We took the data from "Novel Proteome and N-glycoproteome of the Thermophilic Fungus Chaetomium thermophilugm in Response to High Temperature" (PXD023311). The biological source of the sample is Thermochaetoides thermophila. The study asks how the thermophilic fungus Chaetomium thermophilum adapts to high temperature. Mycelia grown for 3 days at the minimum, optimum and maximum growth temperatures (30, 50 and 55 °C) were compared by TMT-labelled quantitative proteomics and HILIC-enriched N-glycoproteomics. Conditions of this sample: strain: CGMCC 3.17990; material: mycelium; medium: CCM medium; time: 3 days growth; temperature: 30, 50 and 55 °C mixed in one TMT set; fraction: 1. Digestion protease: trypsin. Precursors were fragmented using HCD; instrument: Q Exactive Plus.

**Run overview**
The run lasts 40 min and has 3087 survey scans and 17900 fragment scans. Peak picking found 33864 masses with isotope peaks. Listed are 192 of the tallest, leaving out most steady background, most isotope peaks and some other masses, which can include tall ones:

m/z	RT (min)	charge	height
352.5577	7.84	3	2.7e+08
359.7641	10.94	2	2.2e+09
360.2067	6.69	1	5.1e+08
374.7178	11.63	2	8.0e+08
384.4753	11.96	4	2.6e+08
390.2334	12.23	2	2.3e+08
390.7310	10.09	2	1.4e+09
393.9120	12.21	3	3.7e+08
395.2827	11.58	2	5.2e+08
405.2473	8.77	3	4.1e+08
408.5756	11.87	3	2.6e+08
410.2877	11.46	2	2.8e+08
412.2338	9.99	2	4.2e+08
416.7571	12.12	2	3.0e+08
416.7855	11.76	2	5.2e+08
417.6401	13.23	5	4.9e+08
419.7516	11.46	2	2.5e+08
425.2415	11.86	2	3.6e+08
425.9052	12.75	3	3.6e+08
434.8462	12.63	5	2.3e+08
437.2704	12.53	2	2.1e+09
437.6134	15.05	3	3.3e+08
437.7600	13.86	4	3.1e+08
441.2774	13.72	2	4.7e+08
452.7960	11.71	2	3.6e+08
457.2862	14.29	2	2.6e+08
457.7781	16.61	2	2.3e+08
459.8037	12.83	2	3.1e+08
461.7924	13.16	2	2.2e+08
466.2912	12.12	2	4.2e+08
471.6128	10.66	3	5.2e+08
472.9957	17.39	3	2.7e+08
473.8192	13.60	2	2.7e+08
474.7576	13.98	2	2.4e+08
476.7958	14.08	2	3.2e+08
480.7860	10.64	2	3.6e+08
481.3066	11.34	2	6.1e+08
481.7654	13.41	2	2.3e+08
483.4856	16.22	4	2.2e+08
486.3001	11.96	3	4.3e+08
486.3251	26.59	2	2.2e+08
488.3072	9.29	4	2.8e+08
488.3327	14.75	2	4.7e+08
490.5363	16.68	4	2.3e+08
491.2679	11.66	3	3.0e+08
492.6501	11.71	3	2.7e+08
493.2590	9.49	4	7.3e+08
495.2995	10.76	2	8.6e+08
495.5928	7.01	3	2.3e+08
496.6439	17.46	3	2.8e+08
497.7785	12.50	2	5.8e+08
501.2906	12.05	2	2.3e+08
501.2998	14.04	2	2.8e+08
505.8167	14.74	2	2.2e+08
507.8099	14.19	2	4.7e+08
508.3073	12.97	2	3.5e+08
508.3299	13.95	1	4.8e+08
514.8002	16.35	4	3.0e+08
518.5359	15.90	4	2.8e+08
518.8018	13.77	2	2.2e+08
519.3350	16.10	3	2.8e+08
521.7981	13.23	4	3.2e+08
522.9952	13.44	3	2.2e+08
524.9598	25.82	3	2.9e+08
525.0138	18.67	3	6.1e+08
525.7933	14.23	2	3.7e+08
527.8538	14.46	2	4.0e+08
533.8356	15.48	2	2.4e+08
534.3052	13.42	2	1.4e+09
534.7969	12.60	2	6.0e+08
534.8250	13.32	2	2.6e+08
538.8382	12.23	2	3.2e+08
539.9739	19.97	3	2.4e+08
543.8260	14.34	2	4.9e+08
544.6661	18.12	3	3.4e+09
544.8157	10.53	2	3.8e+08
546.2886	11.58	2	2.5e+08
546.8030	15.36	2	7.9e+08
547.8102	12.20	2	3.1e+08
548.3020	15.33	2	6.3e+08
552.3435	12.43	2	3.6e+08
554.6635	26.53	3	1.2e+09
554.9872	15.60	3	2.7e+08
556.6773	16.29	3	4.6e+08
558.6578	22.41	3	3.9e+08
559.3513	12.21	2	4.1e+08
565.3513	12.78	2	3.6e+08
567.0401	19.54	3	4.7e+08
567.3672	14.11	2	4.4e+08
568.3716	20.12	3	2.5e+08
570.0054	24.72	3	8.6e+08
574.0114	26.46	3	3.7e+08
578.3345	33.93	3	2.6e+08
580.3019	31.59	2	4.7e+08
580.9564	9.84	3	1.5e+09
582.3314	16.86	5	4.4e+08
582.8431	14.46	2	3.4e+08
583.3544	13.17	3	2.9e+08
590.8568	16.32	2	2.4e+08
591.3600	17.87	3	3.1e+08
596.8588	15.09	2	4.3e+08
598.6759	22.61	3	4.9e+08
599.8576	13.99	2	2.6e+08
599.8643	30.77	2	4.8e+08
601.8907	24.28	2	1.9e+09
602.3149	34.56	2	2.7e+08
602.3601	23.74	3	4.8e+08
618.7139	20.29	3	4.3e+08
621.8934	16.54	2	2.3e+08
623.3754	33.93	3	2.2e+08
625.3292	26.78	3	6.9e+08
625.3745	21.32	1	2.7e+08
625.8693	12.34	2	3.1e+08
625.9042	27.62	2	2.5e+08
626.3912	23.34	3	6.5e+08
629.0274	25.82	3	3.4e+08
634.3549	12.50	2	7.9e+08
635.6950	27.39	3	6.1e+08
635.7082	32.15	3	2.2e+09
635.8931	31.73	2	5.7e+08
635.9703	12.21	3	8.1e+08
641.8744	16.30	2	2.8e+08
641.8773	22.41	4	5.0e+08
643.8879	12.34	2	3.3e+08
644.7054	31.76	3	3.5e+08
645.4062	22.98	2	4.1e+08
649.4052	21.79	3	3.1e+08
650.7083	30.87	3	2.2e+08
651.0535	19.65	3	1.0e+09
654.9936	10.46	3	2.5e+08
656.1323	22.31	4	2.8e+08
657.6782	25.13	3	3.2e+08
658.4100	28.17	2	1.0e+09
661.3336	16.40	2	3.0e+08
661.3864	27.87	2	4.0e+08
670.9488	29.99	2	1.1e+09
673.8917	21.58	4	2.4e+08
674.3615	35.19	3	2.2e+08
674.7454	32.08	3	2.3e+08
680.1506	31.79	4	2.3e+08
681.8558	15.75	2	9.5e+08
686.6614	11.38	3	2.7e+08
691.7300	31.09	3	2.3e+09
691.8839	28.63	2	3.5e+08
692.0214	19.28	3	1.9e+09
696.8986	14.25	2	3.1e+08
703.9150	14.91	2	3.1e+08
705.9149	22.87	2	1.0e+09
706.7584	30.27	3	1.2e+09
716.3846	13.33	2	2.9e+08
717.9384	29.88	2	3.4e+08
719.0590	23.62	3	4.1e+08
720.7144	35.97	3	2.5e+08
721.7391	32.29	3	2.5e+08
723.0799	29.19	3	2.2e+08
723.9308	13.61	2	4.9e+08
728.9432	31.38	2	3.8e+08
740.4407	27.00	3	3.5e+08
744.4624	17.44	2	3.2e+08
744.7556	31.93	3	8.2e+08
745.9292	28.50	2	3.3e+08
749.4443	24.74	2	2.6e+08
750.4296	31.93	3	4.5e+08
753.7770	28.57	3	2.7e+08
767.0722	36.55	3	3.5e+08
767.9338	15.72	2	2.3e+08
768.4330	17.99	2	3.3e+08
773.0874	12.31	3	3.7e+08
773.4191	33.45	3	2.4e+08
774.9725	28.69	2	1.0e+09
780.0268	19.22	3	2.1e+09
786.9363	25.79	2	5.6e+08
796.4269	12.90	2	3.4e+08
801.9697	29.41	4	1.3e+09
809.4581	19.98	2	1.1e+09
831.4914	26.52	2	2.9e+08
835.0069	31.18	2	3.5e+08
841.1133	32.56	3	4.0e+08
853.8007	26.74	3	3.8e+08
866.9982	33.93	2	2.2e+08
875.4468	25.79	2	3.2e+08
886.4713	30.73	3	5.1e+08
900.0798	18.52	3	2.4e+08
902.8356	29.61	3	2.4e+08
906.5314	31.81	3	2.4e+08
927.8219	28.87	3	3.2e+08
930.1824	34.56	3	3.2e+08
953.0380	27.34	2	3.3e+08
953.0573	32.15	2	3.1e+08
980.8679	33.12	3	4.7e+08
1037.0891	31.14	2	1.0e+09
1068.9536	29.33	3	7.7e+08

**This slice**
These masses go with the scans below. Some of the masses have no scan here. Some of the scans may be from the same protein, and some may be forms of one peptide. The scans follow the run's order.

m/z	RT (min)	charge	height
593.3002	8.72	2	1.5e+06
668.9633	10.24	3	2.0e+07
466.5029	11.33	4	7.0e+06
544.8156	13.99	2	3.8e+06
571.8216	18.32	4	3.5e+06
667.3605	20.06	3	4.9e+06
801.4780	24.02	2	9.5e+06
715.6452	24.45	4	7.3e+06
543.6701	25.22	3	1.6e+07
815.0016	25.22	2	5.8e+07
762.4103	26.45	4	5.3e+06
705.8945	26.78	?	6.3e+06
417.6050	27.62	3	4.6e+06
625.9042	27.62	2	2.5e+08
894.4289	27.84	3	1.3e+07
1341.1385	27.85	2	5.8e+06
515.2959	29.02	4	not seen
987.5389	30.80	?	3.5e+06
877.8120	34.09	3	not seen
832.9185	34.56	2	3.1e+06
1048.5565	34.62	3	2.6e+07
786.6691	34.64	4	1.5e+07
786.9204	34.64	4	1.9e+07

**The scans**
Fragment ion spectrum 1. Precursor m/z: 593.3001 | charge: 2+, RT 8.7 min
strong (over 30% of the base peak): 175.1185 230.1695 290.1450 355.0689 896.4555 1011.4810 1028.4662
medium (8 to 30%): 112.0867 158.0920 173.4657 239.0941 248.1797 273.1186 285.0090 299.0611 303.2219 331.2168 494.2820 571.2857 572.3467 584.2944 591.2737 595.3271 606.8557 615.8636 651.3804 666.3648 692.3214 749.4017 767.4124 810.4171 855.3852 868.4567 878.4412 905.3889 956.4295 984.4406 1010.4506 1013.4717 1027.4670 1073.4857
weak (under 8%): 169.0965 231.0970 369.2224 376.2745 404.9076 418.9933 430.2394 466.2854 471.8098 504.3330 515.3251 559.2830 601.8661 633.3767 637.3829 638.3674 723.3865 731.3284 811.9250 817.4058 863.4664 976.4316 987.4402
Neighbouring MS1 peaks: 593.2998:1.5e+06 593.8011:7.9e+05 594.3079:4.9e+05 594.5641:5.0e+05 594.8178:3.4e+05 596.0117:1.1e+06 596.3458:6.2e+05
Fragment assignments:
mz,ion
112.0867,imm R-NH3
158.0920,y1-NH3
175.1185,y1
230.1695,cleaved tag
231.0970,internal TE
273.1186,y2-NH3
290.1450,y2
303.2219,a1
331.2168,b1
466.2854,a2
494.2820,b2
584.2944,parent-H2O^2
591.2737,y5
595.3271,b3
638.3674,a4
666.3648,b4
692.3214,y6
749.4017,b5-H2O
767.4124,b5
855.3852,y7
868.4567,a6
878.4412,b6-H2O
896.4555,b6
1011.4810,b7
Rank 1: [+229.1629]-TYTATEDR, probability 99%
Source protein: Rhodanese domain-containing protein (CTHT_0072010, G0SFT0, Chaetomium thermophilum)

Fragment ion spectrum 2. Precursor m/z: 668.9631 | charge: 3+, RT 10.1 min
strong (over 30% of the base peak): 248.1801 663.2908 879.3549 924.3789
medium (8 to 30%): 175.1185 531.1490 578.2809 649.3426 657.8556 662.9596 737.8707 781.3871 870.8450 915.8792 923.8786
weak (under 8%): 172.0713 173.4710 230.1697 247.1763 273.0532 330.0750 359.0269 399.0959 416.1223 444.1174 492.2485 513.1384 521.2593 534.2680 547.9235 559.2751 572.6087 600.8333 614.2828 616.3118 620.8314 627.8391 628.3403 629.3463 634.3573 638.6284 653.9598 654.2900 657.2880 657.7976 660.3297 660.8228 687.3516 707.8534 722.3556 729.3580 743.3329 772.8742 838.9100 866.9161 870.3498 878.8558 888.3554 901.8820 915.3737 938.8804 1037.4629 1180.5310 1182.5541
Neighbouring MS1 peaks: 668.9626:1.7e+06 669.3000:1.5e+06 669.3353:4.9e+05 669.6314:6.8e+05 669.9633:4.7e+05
Fragment assignments: no ion series assigned
Rank 1: unassigned

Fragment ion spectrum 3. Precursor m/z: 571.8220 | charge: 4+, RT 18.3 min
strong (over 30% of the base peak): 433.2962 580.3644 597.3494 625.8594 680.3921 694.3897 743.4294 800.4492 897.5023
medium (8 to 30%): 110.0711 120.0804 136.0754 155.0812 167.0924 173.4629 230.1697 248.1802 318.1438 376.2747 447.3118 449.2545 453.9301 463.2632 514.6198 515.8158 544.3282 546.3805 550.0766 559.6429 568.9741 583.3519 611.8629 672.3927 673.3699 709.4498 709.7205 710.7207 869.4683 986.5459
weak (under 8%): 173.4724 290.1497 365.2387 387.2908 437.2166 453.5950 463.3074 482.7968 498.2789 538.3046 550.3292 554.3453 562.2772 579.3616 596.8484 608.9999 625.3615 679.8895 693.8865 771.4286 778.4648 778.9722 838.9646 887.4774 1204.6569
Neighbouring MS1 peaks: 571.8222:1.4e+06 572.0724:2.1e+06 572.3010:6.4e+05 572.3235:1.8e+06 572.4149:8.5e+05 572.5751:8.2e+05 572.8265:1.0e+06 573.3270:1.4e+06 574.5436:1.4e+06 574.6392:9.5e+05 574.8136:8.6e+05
Fragment assignments:
mz,ion
110.0711,imm H
120.0804,imm F
136.0754,imm Y
155.0812,internal PG
230.1697,cleaved tag
318.1438,internal PGY
376.2747,y1
433.2962,y2
449.2545,y6^2
463.2632,b7^3
514.6198,b9^3
515.8158,b5^2
568.9741,b10^3
580.3644,y3
597.3494,b6^2
673.3699,b4
694.3897,b7^2
743.4294,y4
771.4286,b9^2
800.4492,y5
897.5023,y6
Rank 1: [+229.1629]-TNLDK[+229.1629]YH[+57.0215]PGYFGK[+229.1629], probability 75%
Source protein: Large ribosomal subunit protein uL15 (CTHT_0067510, G0SGT6, Chaetomium thermophilum), if the peptide is right

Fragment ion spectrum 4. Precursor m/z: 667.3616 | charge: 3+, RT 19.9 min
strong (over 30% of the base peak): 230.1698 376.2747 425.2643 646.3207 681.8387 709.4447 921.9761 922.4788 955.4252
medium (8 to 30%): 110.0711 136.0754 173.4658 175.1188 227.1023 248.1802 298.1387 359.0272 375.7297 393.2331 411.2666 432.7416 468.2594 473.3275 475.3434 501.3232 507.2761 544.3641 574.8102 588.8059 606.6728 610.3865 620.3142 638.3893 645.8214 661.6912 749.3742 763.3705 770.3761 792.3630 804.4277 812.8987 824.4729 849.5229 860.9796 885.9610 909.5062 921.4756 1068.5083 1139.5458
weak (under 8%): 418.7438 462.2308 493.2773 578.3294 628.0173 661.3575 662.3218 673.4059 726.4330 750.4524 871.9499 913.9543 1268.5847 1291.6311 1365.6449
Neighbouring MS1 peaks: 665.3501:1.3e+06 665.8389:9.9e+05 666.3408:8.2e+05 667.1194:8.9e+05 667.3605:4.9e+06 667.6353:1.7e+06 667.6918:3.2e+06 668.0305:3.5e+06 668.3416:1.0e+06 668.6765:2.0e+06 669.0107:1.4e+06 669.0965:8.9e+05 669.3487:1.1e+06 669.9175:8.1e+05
Fragment assignments: no ion series assigned
Rank 1: unidentified
Seems to contain ions of: [+229.1629]-GLTHPEAIYGDFNSPR (3+, m/z 668.35): y1 175.1188, b3 501.3232, y5 620.3142, y7 792.3630, y8 955.4252, y9 1068.5083, y10 1139.5458, y11 1268.5847, y12 1365.6449

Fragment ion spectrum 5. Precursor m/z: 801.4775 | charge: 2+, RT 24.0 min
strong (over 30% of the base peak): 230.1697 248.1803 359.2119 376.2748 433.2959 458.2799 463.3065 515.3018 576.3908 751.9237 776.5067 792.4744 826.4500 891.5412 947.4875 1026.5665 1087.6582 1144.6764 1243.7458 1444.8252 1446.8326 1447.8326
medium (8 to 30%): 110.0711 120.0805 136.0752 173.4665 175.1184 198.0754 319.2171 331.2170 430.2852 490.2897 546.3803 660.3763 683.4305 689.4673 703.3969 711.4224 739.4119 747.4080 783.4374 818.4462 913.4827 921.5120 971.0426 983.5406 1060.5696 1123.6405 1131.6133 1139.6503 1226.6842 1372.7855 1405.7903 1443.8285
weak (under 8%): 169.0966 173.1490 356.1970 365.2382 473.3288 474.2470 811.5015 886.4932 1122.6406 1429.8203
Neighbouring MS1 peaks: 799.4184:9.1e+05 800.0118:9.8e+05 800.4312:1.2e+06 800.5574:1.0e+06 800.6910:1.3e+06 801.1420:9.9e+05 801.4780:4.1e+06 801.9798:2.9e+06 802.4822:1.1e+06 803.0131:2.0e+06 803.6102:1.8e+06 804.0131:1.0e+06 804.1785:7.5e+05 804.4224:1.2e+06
Fragment assignments:
mz,ion
230.1697,cleaved tag
331.2170,a1
359.2119,b1
376.2748,y1
430.2852,a2
458.2799,b2
463.3065,y2
515.3018,b3
576.3908,y3
683.4305,a5
711.4224,b5
776.5067,y5
792.4744,parent-H2O^2
826.4500,b6
891.5412,y6
913.4827,b7
1026.5665,b8
1087.6582,y8
1139.6503,b9
1144.6764,y9
1226.6842,b10
1243.7458,y10
Rank 1: [+229.1629]-EVGPVDSIISK[+229.1629], probability 99%
Source protein: Replication protein A subunit (CTHT_0051760, G0SDH1, Chaetomium thermophilum)

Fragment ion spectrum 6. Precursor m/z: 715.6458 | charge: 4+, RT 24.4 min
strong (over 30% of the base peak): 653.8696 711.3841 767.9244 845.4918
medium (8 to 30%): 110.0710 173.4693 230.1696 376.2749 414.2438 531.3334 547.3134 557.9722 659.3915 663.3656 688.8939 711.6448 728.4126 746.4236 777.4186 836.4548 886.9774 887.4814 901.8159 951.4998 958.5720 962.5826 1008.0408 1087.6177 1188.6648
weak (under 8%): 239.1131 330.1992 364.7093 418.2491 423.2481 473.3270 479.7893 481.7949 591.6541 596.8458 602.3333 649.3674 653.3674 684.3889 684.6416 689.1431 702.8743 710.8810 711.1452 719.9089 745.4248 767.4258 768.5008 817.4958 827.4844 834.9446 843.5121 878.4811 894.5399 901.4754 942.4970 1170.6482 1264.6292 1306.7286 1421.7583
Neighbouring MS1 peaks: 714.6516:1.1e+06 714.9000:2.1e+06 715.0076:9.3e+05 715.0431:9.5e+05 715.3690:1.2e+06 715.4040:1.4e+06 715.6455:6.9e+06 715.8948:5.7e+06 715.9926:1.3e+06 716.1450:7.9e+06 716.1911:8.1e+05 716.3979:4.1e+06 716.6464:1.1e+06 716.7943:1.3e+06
Fragment assignments: no ion series assigned
Rank 1: no peptide assigned

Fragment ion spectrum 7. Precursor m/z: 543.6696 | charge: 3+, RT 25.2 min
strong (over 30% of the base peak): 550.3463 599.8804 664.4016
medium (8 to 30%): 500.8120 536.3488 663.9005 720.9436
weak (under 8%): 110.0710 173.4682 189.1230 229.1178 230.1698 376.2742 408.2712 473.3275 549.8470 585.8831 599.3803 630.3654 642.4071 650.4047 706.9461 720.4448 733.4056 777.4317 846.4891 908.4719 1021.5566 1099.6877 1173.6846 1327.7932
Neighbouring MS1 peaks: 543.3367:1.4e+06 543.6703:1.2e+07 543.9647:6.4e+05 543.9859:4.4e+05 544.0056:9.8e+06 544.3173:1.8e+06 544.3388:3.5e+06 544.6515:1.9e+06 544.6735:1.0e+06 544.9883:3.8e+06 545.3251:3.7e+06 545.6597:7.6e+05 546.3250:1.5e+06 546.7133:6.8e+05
Fragment assignments:
mz,ion
189.1230,y2
229.1178,internal VE
230.1698,cleaved tag
408.2712,b3^2
500.8120,b6^2
550.3463,b7^2
599.8804,b8^2
664.4016,b9^2
720.9436,b10^2
1099.6877,b7
1327.7932,b9
Rank 1: [+229.1629]-VK[+229.1629]EAGGVVELVA, probability 99%
Source protein: Large ribosomal subunit protein uL15 (CTHT_0067510, G0SGT6, Chaetomium thermophilum)
Apparently also in the isolation window: [+229.1629]-DVSVFMLHPK[+229.1629] (3+, m/z 544.32): y1 376.2742, y2 473.3275, b4 630.3654, b5 777.4317, b6 908.4719, b7 1021.5566

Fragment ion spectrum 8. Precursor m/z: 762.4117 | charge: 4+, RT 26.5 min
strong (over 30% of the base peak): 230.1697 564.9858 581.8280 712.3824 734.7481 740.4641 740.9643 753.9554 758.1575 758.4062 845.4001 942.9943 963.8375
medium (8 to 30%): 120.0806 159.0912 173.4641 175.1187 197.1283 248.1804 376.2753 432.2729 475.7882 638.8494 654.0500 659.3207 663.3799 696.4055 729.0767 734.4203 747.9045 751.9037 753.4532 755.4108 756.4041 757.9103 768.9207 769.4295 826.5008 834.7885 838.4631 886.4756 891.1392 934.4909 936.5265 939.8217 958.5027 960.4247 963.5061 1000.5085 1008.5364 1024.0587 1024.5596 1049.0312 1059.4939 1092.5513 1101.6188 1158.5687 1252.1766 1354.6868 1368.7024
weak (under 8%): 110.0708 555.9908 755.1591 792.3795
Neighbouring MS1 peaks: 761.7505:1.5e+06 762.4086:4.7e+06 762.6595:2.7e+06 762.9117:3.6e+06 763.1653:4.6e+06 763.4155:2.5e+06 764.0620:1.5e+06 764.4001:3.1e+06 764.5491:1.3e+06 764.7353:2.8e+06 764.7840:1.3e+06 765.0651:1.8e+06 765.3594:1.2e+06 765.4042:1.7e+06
Fragment assignments:
mz,ion
120.0806,imm F
159.0912,imm W
175.1187,y1
197.1283,internal PV
230.1697,cleaved tag
432.2729,b3^2
475.7882,b4^2
564.9858,b10^3
581.8280,b6^2
638.8494,b7^2
659.3207,y6
663.3799,b13^3
696.4055,b14^3
712.3824,b8^2
734.7481,b15^3
757.9103,parent-H2O^4
758.1575,parent-NH3^4
758.4062,parent-NH3^4 M+1
768.9207,b9^2
769.4295,b9^2 M+1
834.7885,b17^3
838.4631,b10-NH3^2
845.4001,y7
934.4909,b20^3
936.5265,b12-NH3^2
942.9943,y16^2
960.4247,y8
1000.5085,y17^2
1049.0312,y18^2
1059.4939,y9
1092.5513,y19^2
1101.6188,b15^2
1158.5687,y10
1354.6868,y12
Rank 1: [+229.1629]-FK[+229.1629]ESPDNFIRPVVVDWNNGQAR, probability 99%
Source protein: Thioredoxin-like protein (CTHT_0014430, G0S1Q4, Chaetomium thermophilum)

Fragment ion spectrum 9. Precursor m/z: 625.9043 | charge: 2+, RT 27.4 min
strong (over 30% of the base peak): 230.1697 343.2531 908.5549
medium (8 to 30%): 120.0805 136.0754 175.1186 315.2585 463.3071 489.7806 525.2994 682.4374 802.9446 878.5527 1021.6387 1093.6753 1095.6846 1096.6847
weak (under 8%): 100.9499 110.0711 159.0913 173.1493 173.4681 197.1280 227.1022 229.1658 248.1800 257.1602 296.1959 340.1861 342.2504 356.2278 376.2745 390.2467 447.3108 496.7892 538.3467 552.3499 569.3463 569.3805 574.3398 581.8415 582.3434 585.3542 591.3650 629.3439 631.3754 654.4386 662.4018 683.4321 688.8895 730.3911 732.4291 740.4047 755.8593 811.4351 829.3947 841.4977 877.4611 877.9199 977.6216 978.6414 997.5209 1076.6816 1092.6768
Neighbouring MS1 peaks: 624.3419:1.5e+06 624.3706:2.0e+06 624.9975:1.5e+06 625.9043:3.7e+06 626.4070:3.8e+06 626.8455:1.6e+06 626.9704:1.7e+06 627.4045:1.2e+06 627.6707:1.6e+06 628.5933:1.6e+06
Fragment assignments:
mz,ion
175.1186,y1
197.1280,internal PV
227.1022,internal PE
230.1697,cleaved tag
257.1602,y2-NH3
296.1959,internal PVV
315.2585,a1
340.1861,internal PEI
343.2531,b1
356.2278,y3-NH3
552.3499,y5-NH3
569.3463,b3
569.3805,y5
654.4386,a4
682.4374,b4
878.5527,b6
908.5549,y8
977.6216,b7
1076.6816,b8
Rank 1: [+229.1629]-LPEIPVVVR, probability 99%
Source protein: Large ribosomal subunit protein uL15 (CTHT_0067510, G0SGT6, Chaetomium thermophilum)

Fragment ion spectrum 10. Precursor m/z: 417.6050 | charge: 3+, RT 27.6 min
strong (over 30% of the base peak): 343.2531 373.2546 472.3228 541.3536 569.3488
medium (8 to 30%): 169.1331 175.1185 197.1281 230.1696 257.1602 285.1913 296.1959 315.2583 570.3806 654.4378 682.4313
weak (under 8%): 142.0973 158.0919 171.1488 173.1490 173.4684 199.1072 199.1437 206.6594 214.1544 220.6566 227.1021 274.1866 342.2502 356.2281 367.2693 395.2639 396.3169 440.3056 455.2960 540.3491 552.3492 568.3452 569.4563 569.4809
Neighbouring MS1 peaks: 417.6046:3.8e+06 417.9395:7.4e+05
The same neutral mass as scan 9, in a different charge state and at about the same time. The peaks in common include scan 9's b1, b3, b4 and y1.
Fragment assignments:
mz,ion
158.0919,y1-NH3
169.1331,internal PV-CO
171.1488,internal VV-CO
175.1185,y1
197.1281,internal PV
199.1072,internal PE-CO
199.1437,internal VV
227.1021,internal PE
230.1696,cleaved tag
257.1602,y2-NH3
274.1866,y2
285.1913,y5^2
296.1959,internal PVV
315.2583,a1
343.2531,b1
356.2281,y3-NH3
373.2546,y3
395.2639,internal PVVV
440.3056,b2
455.2960,y4-NH3
472.3228,y4
541.3536,a3
552.3492,y5-NH3
569.3488,b3
654.4378,a4
682.4313,b4
Rank 1: [+229.1629]-LPEIPVVVR, probability 99%
Source protein: Large ribosomal subunit protein uL15 (CTHT_0067510, G0SGT6, Chaetomium thermophilum)

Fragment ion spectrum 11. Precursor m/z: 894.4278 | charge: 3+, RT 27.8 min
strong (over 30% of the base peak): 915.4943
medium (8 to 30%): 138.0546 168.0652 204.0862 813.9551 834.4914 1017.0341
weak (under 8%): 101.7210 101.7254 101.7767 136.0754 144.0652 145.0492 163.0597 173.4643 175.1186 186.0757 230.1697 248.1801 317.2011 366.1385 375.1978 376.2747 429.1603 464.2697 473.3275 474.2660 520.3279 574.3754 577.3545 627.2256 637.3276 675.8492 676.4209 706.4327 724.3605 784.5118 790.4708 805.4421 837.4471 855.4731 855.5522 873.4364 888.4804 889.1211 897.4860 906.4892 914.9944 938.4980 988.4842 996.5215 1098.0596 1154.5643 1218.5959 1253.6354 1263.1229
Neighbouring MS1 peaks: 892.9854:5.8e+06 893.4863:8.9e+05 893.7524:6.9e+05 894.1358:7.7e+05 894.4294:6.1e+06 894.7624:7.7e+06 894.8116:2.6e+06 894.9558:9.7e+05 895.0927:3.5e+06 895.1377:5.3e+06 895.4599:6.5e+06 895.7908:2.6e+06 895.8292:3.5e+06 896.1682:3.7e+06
Fragment assignments:
mz,ion
136.0754,imm Y
138.0546,HexNAc fragment oxonium
144.0652,HexNAc fragment oxonium
168.0652,HexNAc-2H2O oxonium
175.1186,y1
186.0757,HexNAc-H2O oxonium
204.0862,HexNAc oxonium
230.1697,cleaved tag
317.2011,b1
366.1385,HexHexNAc oxonium
375.1978,y3
464.2697,b2
474.2660,y4
577.3545,b3
637.3276,y5
676.4209,b4
724.3605,y6
790.4708,b5
813.9551,Y0^2
837.4471,y7
915.4943,Y1^2
1017.0341,Y2^2
1098.0596,Y3^2
Rank 1: [+229.1629]-SFLVN[+1054.3700]ISYVAER, probability 90%
Source protein: Rhodanese domain-containing protein (CTHT_0072010, G0SFT0, Chaetomium thermophilum)

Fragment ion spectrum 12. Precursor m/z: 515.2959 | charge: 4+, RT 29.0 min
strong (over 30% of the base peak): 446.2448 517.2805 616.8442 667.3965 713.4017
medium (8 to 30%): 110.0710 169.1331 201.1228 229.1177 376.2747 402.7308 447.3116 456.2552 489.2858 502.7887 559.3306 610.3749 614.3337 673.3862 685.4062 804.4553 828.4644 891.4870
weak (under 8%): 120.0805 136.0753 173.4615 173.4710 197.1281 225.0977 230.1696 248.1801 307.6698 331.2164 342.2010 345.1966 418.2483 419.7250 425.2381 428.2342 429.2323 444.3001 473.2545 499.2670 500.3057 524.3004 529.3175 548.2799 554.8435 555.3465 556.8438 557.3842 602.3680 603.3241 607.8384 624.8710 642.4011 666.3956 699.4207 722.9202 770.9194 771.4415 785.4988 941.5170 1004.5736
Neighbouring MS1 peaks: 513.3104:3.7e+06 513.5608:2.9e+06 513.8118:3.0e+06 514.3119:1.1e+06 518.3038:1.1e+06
Fragment assignments:
mz,ion
110.0710,imm H
136.0753,imm Y
169.1331,internal PV-CO
197.1281,internal PV
201.1228,internal LS
225.0977,internal SH
229.1177,internal ID
230.1696,cleaved tag
342.2010,internal IDL
345.1966,b1
376.2747,y1
402.7308,y5^2
418.2483,a2
425.2381,internal PVID
428.2342,b2-H2O
429.2323,internal DLLS
446.2448,b2
447.3116,y2
489.2858,a3
499.2670,b3-H2O
502.7887,y7^2
517.2805,b3
559.3306,y8^2
607.8384,y9-H2O^2
610.3749,y3
614.3337,b4
616.8442,y9^2
667.3965,y4
673.3862,y10^2
685.4062,a5
713.4017,b5
722.9202,y11^2
771.4415,y12^2
804.4553,y5
891.4870,y6
941.5170,b7
1004.5736,y7
Rank 1: [+229.1629]-DTAPVIDLLSHGYAK[+229.1629], probability 99%
Source protein: Large ribosomal subunit protein uL15 (CTHT_0067510, G0SGT6, Chaetomium thermophilum)

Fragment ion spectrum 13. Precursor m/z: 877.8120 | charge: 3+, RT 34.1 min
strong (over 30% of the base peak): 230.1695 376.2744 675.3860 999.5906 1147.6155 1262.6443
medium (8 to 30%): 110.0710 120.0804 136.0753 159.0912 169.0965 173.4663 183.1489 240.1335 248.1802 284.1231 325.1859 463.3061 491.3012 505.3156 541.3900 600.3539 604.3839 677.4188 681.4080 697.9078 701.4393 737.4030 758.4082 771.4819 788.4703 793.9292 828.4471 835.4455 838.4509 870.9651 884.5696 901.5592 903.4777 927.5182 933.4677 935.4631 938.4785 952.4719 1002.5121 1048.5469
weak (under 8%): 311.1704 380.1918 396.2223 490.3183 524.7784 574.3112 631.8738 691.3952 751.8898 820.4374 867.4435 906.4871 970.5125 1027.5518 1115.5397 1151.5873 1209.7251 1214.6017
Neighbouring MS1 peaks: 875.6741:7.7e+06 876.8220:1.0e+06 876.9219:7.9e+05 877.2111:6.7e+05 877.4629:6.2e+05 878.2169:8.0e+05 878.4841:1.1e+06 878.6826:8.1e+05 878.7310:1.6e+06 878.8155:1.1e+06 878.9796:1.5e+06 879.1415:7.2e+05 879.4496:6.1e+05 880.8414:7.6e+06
Fragment assignments:
mz,ion
120.0804,imm F
230.1695,cleaved tag
240.1335,internal PAA
284.1231,internal DPA
311.1704,internal PAAA
376.2744,y1
463.3061,y2
675.3860,y4
691.3952,b4
788.4703,y5
820.4374,b5
901.5592,y6
935.4631,b6
1048.5469,b7
1147.6155,b8
1262.6443,b9
Rank 1: [+229.1629]-NVTFEDLVDPAAASALIPDSK[+229.1629], probability 99%
Source protein: Uncharacterized protein (CTHT_0059050, G0SD59, Chaetomium thermophilum)

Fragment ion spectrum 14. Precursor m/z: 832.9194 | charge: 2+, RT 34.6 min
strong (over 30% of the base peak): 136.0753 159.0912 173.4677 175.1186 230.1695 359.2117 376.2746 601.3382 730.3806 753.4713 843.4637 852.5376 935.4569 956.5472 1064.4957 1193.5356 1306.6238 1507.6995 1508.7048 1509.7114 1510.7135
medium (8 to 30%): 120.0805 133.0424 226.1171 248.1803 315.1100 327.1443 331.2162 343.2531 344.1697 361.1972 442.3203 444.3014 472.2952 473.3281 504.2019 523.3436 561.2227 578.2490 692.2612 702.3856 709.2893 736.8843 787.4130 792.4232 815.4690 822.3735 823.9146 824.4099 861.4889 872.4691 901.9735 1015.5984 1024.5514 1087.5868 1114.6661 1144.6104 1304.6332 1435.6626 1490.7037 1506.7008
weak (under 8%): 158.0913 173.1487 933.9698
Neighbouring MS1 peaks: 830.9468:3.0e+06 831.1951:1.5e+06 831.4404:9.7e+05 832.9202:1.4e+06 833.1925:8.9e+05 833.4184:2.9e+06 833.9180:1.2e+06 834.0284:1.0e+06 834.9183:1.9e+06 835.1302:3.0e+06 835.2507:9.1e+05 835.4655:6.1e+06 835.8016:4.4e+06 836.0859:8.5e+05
Fragment assignments:
mz,ion
133.0424,imm C(cam)
158.0913,y1-NH3
159.0912,imm W
175.1186,y1
230.1695,cleaved tag
331.2162,a1
344.1697,y2-NH3
359.2117,b1
361.1972,y2
444.3014,a2
472.2952,b2
504.2019,y3-NH3
561.2227,y4-NH3
578.2490,y4
601.3382,b3
692.2612,y5-NH3
702.3856,a4
709.2893,y5
730.3806,b4
815.4690,a5
822.3735,y6
823.9146,parent-H2O^2
824.4099,parent-NH3^2
843.4637,b5
935.4569,y7
956.5472,b6
1064.4957,y8
1087.5868,b7
1144.6104,b8
1193.5356,y9
1304.6332,b9
1306.6238,y10
Rank 1: [+229.1629]-EIEEILMGC[+57.0215]WR, probability 99%
Source protein: Glycosyltransferase family 28 N-terminal domain-containing protein (CTHT_0053400, G0SDY0, Chaetomium thermophilum)

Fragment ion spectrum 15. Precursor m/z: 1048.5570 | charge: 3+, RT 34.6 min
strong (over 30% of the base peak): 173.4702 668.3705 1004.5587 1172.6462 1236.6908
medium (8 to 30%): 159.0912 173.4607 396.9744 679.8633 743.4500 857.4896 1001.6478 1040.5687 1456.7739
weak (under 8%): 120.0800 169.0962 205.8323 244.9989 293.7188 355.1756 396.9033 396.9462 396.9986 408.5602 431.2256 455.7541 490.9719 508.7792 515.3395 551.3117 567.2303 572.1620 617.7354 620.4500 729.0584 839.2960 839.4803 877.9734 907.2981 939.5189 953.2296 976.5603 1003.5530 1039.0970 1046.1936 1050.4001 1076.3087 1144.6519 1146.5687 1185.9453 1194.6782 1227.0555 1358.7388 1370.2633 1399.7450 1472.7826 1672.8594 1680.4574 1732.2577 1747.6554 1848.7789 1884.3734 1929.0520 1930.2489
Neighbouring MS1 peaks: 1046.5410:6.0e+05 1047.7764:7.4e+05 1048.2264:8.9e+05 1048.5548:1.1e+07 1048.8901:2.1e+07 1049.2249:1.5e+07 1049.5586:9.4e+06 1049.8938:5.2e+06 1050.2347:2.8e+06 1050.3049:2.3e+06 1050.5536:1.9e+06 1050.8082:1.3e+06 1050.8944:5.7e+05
Fragment assignments:
mz,ion
120.0800,imm F
159.0912,imm W
169.0962,internal PA
355.1756,internal PAW
515.3395,b3
668.3705,y6
743.4500,b5
839.4803,b7-H2O
857.4896,b7
939.5189,y9
976.5603,a8
1004.5587,b8
1040.5687,y10
1144.6519,a10
1172.6462,b10
1236.6908,y12
1358.7388,b11
1399.7450,y13
1456.7739,y14
1672.8594,y16
Rank 1: [+229.1629]-VSVLDGGFPAWLSEGYPVTTAVPTPTPR, probability 90%
Source protein: Rhodanese domain-containing protein (CTHT_0072010, G0SFT0, Chaetomium thermophilum)

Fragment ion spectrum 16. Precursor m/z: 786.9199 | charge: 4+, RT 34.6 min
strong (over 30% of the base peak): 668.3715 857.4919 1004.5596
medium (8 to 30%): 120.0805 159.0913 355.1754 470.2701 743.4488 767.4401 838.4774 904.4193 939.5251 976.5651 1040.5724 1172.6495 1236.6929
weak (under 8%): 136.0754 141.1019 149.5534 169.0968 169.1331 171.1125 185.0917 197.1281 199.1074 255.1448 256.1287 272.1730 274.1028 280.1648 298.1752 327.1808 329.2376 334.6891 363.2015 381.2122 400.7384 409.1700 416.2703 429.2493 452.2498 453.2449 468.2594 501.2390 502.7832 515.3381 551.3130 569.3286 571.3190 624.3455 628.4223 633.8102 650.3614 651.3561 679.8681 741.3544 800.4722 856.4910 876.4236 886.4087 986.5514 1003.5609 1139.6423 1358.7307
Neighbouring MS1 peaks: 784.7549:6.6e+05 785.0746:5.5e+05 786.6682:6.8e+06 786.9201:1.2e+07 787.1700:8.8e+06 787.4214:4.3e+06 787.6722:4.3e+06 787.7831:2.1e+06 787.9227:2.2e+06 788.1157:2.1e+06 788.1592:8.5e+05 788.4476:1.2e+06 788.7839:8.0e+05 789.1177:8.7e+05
Fragment assignments:
mz,ion
120.0805,imm F
136.0754,imm Y
141.1019,internal PA-CO
159.0913,imm W
169.0968,internal PA
169.1331,internal PV-CO
171.1125,internal AV
197.1281,internal PV
199.1074,internal PT
255.1448,y2-NH3
272.1730,y2
274.1028,internal SEG
280.1648,internal PVT-H2O
298.1752,internal PVT
329.2376,b1
334.6891,y6^2
355.1754,internal PAW
416.2703,b2
453.2449,y4-NH3
468.2594,internal PAWL
470.2701,y4
515.3381,b3
569.3286,internal PVTTAV
571.3190,y5
628.4223,b4
650.3614,y6-H2O
668.3715,y6
743.4488,b5
767.4401,y7
800.4722,b6
838.4774,y8
857.4919,b7
939.5251,y9
976.5651,a8
986.5514,b8-H2O
1004.5596,b8
1040.5724,y10
1139.6423,y11
1172.6495,b10
1236.6929,y12
1358.7307,b11
Rank 1: [+229.1629]-VSVLDGGFPAWLSEGYPVTTAVPTPTPR picked at isotope +1, probability 99%
Source protein: Rhodanese domain-containing protein (CTHT_0072010, G0SFT0, Chaetomium thermophilum)

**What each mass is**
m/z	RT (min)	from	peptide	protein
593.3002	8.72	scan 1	[+229.1629]-TYTATEDR	Rhodanese domain-containing protein (G0SFT0)
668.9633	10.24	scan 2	unlabelled	-
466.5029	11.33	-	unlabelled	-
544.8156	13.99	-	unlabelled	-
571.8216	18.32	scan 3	[+229.1629]-TNLDK[+229.1629]YH[+57.0215]PGYFGK[+229.1629] (uncertain)	Large ribosomal subunit protein uL15 (G0SGT6), if the peptide is right
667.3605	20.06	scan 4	unlabelled	-
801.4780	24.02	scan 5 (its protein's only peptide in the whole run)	[+229.1629]-EVGPVDSIISK[+229.1629]	Replication protein A subunit (G0SDH1) (rests on one peptide)
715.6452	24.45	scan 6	unlabelled	-
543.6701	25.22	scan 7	[+229.1629]-VK[+229.1629]EAGGVVELVA	Large ribosomal subunit protein uL15 (G0SGT6)
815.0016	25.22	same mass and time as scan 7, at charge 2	[+229.1629]-VK[+229.1629]EAGGVVELVA	Large ribosomal subunit protein uL15 (G0SGT6)
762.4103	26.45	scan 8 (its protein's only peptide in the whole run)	[+229.1629]-FK[+229.1629]ESPDNFIRPVVVDWNNGQAR	Thioredoxin-like protein (G0S1Q4) (rests on one peptide)
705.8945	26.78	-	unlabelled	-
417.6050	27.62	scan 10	[+229.1629]-LPEIPVVVR	Large ribosomal subunit protein uL15 (G0SGT6)
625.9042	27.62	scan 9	[+229.1629]-LPEIPVVVR	Large ribosomal subunit protein uL15 (G0SGT6)
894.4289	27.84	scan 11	[+229.1629]-SFLVN[+1054.3700]ISYVAER	Rhodanese domain-containing protein (G0SFT0)
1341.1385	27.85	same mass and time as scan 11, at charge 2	[+229.1629]-SFLVN[+1054.3700]ISYVAER	Rhodanese domain-containing protein (G0SFT0)
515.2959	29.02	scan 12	[+229.1629]-DTAPVIDLLSHGYAK[+229.1629]	Large ribosomal subunit protein uL15 (G0SGT6)
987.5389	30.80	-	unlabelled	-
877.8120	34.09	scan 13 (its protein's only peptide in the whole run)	[+229.1629]-NVTFEDLVDPAAASALIPDSK[+229.1629]	Uncharacterized protein (G0SD59) (rests on one peptide)
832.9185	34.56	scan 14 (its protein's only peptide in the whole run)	[+229.1629]-EIEEILMGC[+57.0215]WR	Glycosyltransferase family 28 N-terminal domain-containing protein (G0SDY0) (rests on one peptide)
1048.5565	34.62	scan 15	[+229.1629]-VSVLDGGFPAWLSEGYPVTTAVPTPTPR	Rhodanese domain-containing protein (G0SFT0)
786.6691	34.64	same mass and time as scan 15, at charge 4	[+229.1629]-VSVLDGGFPAWLSEGYPVTTAVPTPTPR	Rhodanese domain-containing protein (G0SFT0)
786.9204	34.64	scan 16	[+229.1629]-VSVLDGGFPAWLSEGYPVTTAVPTPTPR picked at isotope +1	Rhodanese domain-containing protein (G0SFT0)

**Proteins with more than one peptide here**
- Scans 1, 11, 15 and 16: 3 peptides of Rhodanese domain-containing protein (CTHT_0072010, G0SFT0, Chaetomium thermophilum). These scans cover residues 164-211 of its 332 residues.
- Scans 7, 9, 10 and 12: 3 peptides of Large ribosomal subunit protein uL15 (CTHT_0067510, G0SGT6, Chaetomium thermophilum). These scans cover residues 112-126, 133-141 and 153-164 of its 164 residues. Scan 3 may belong here too.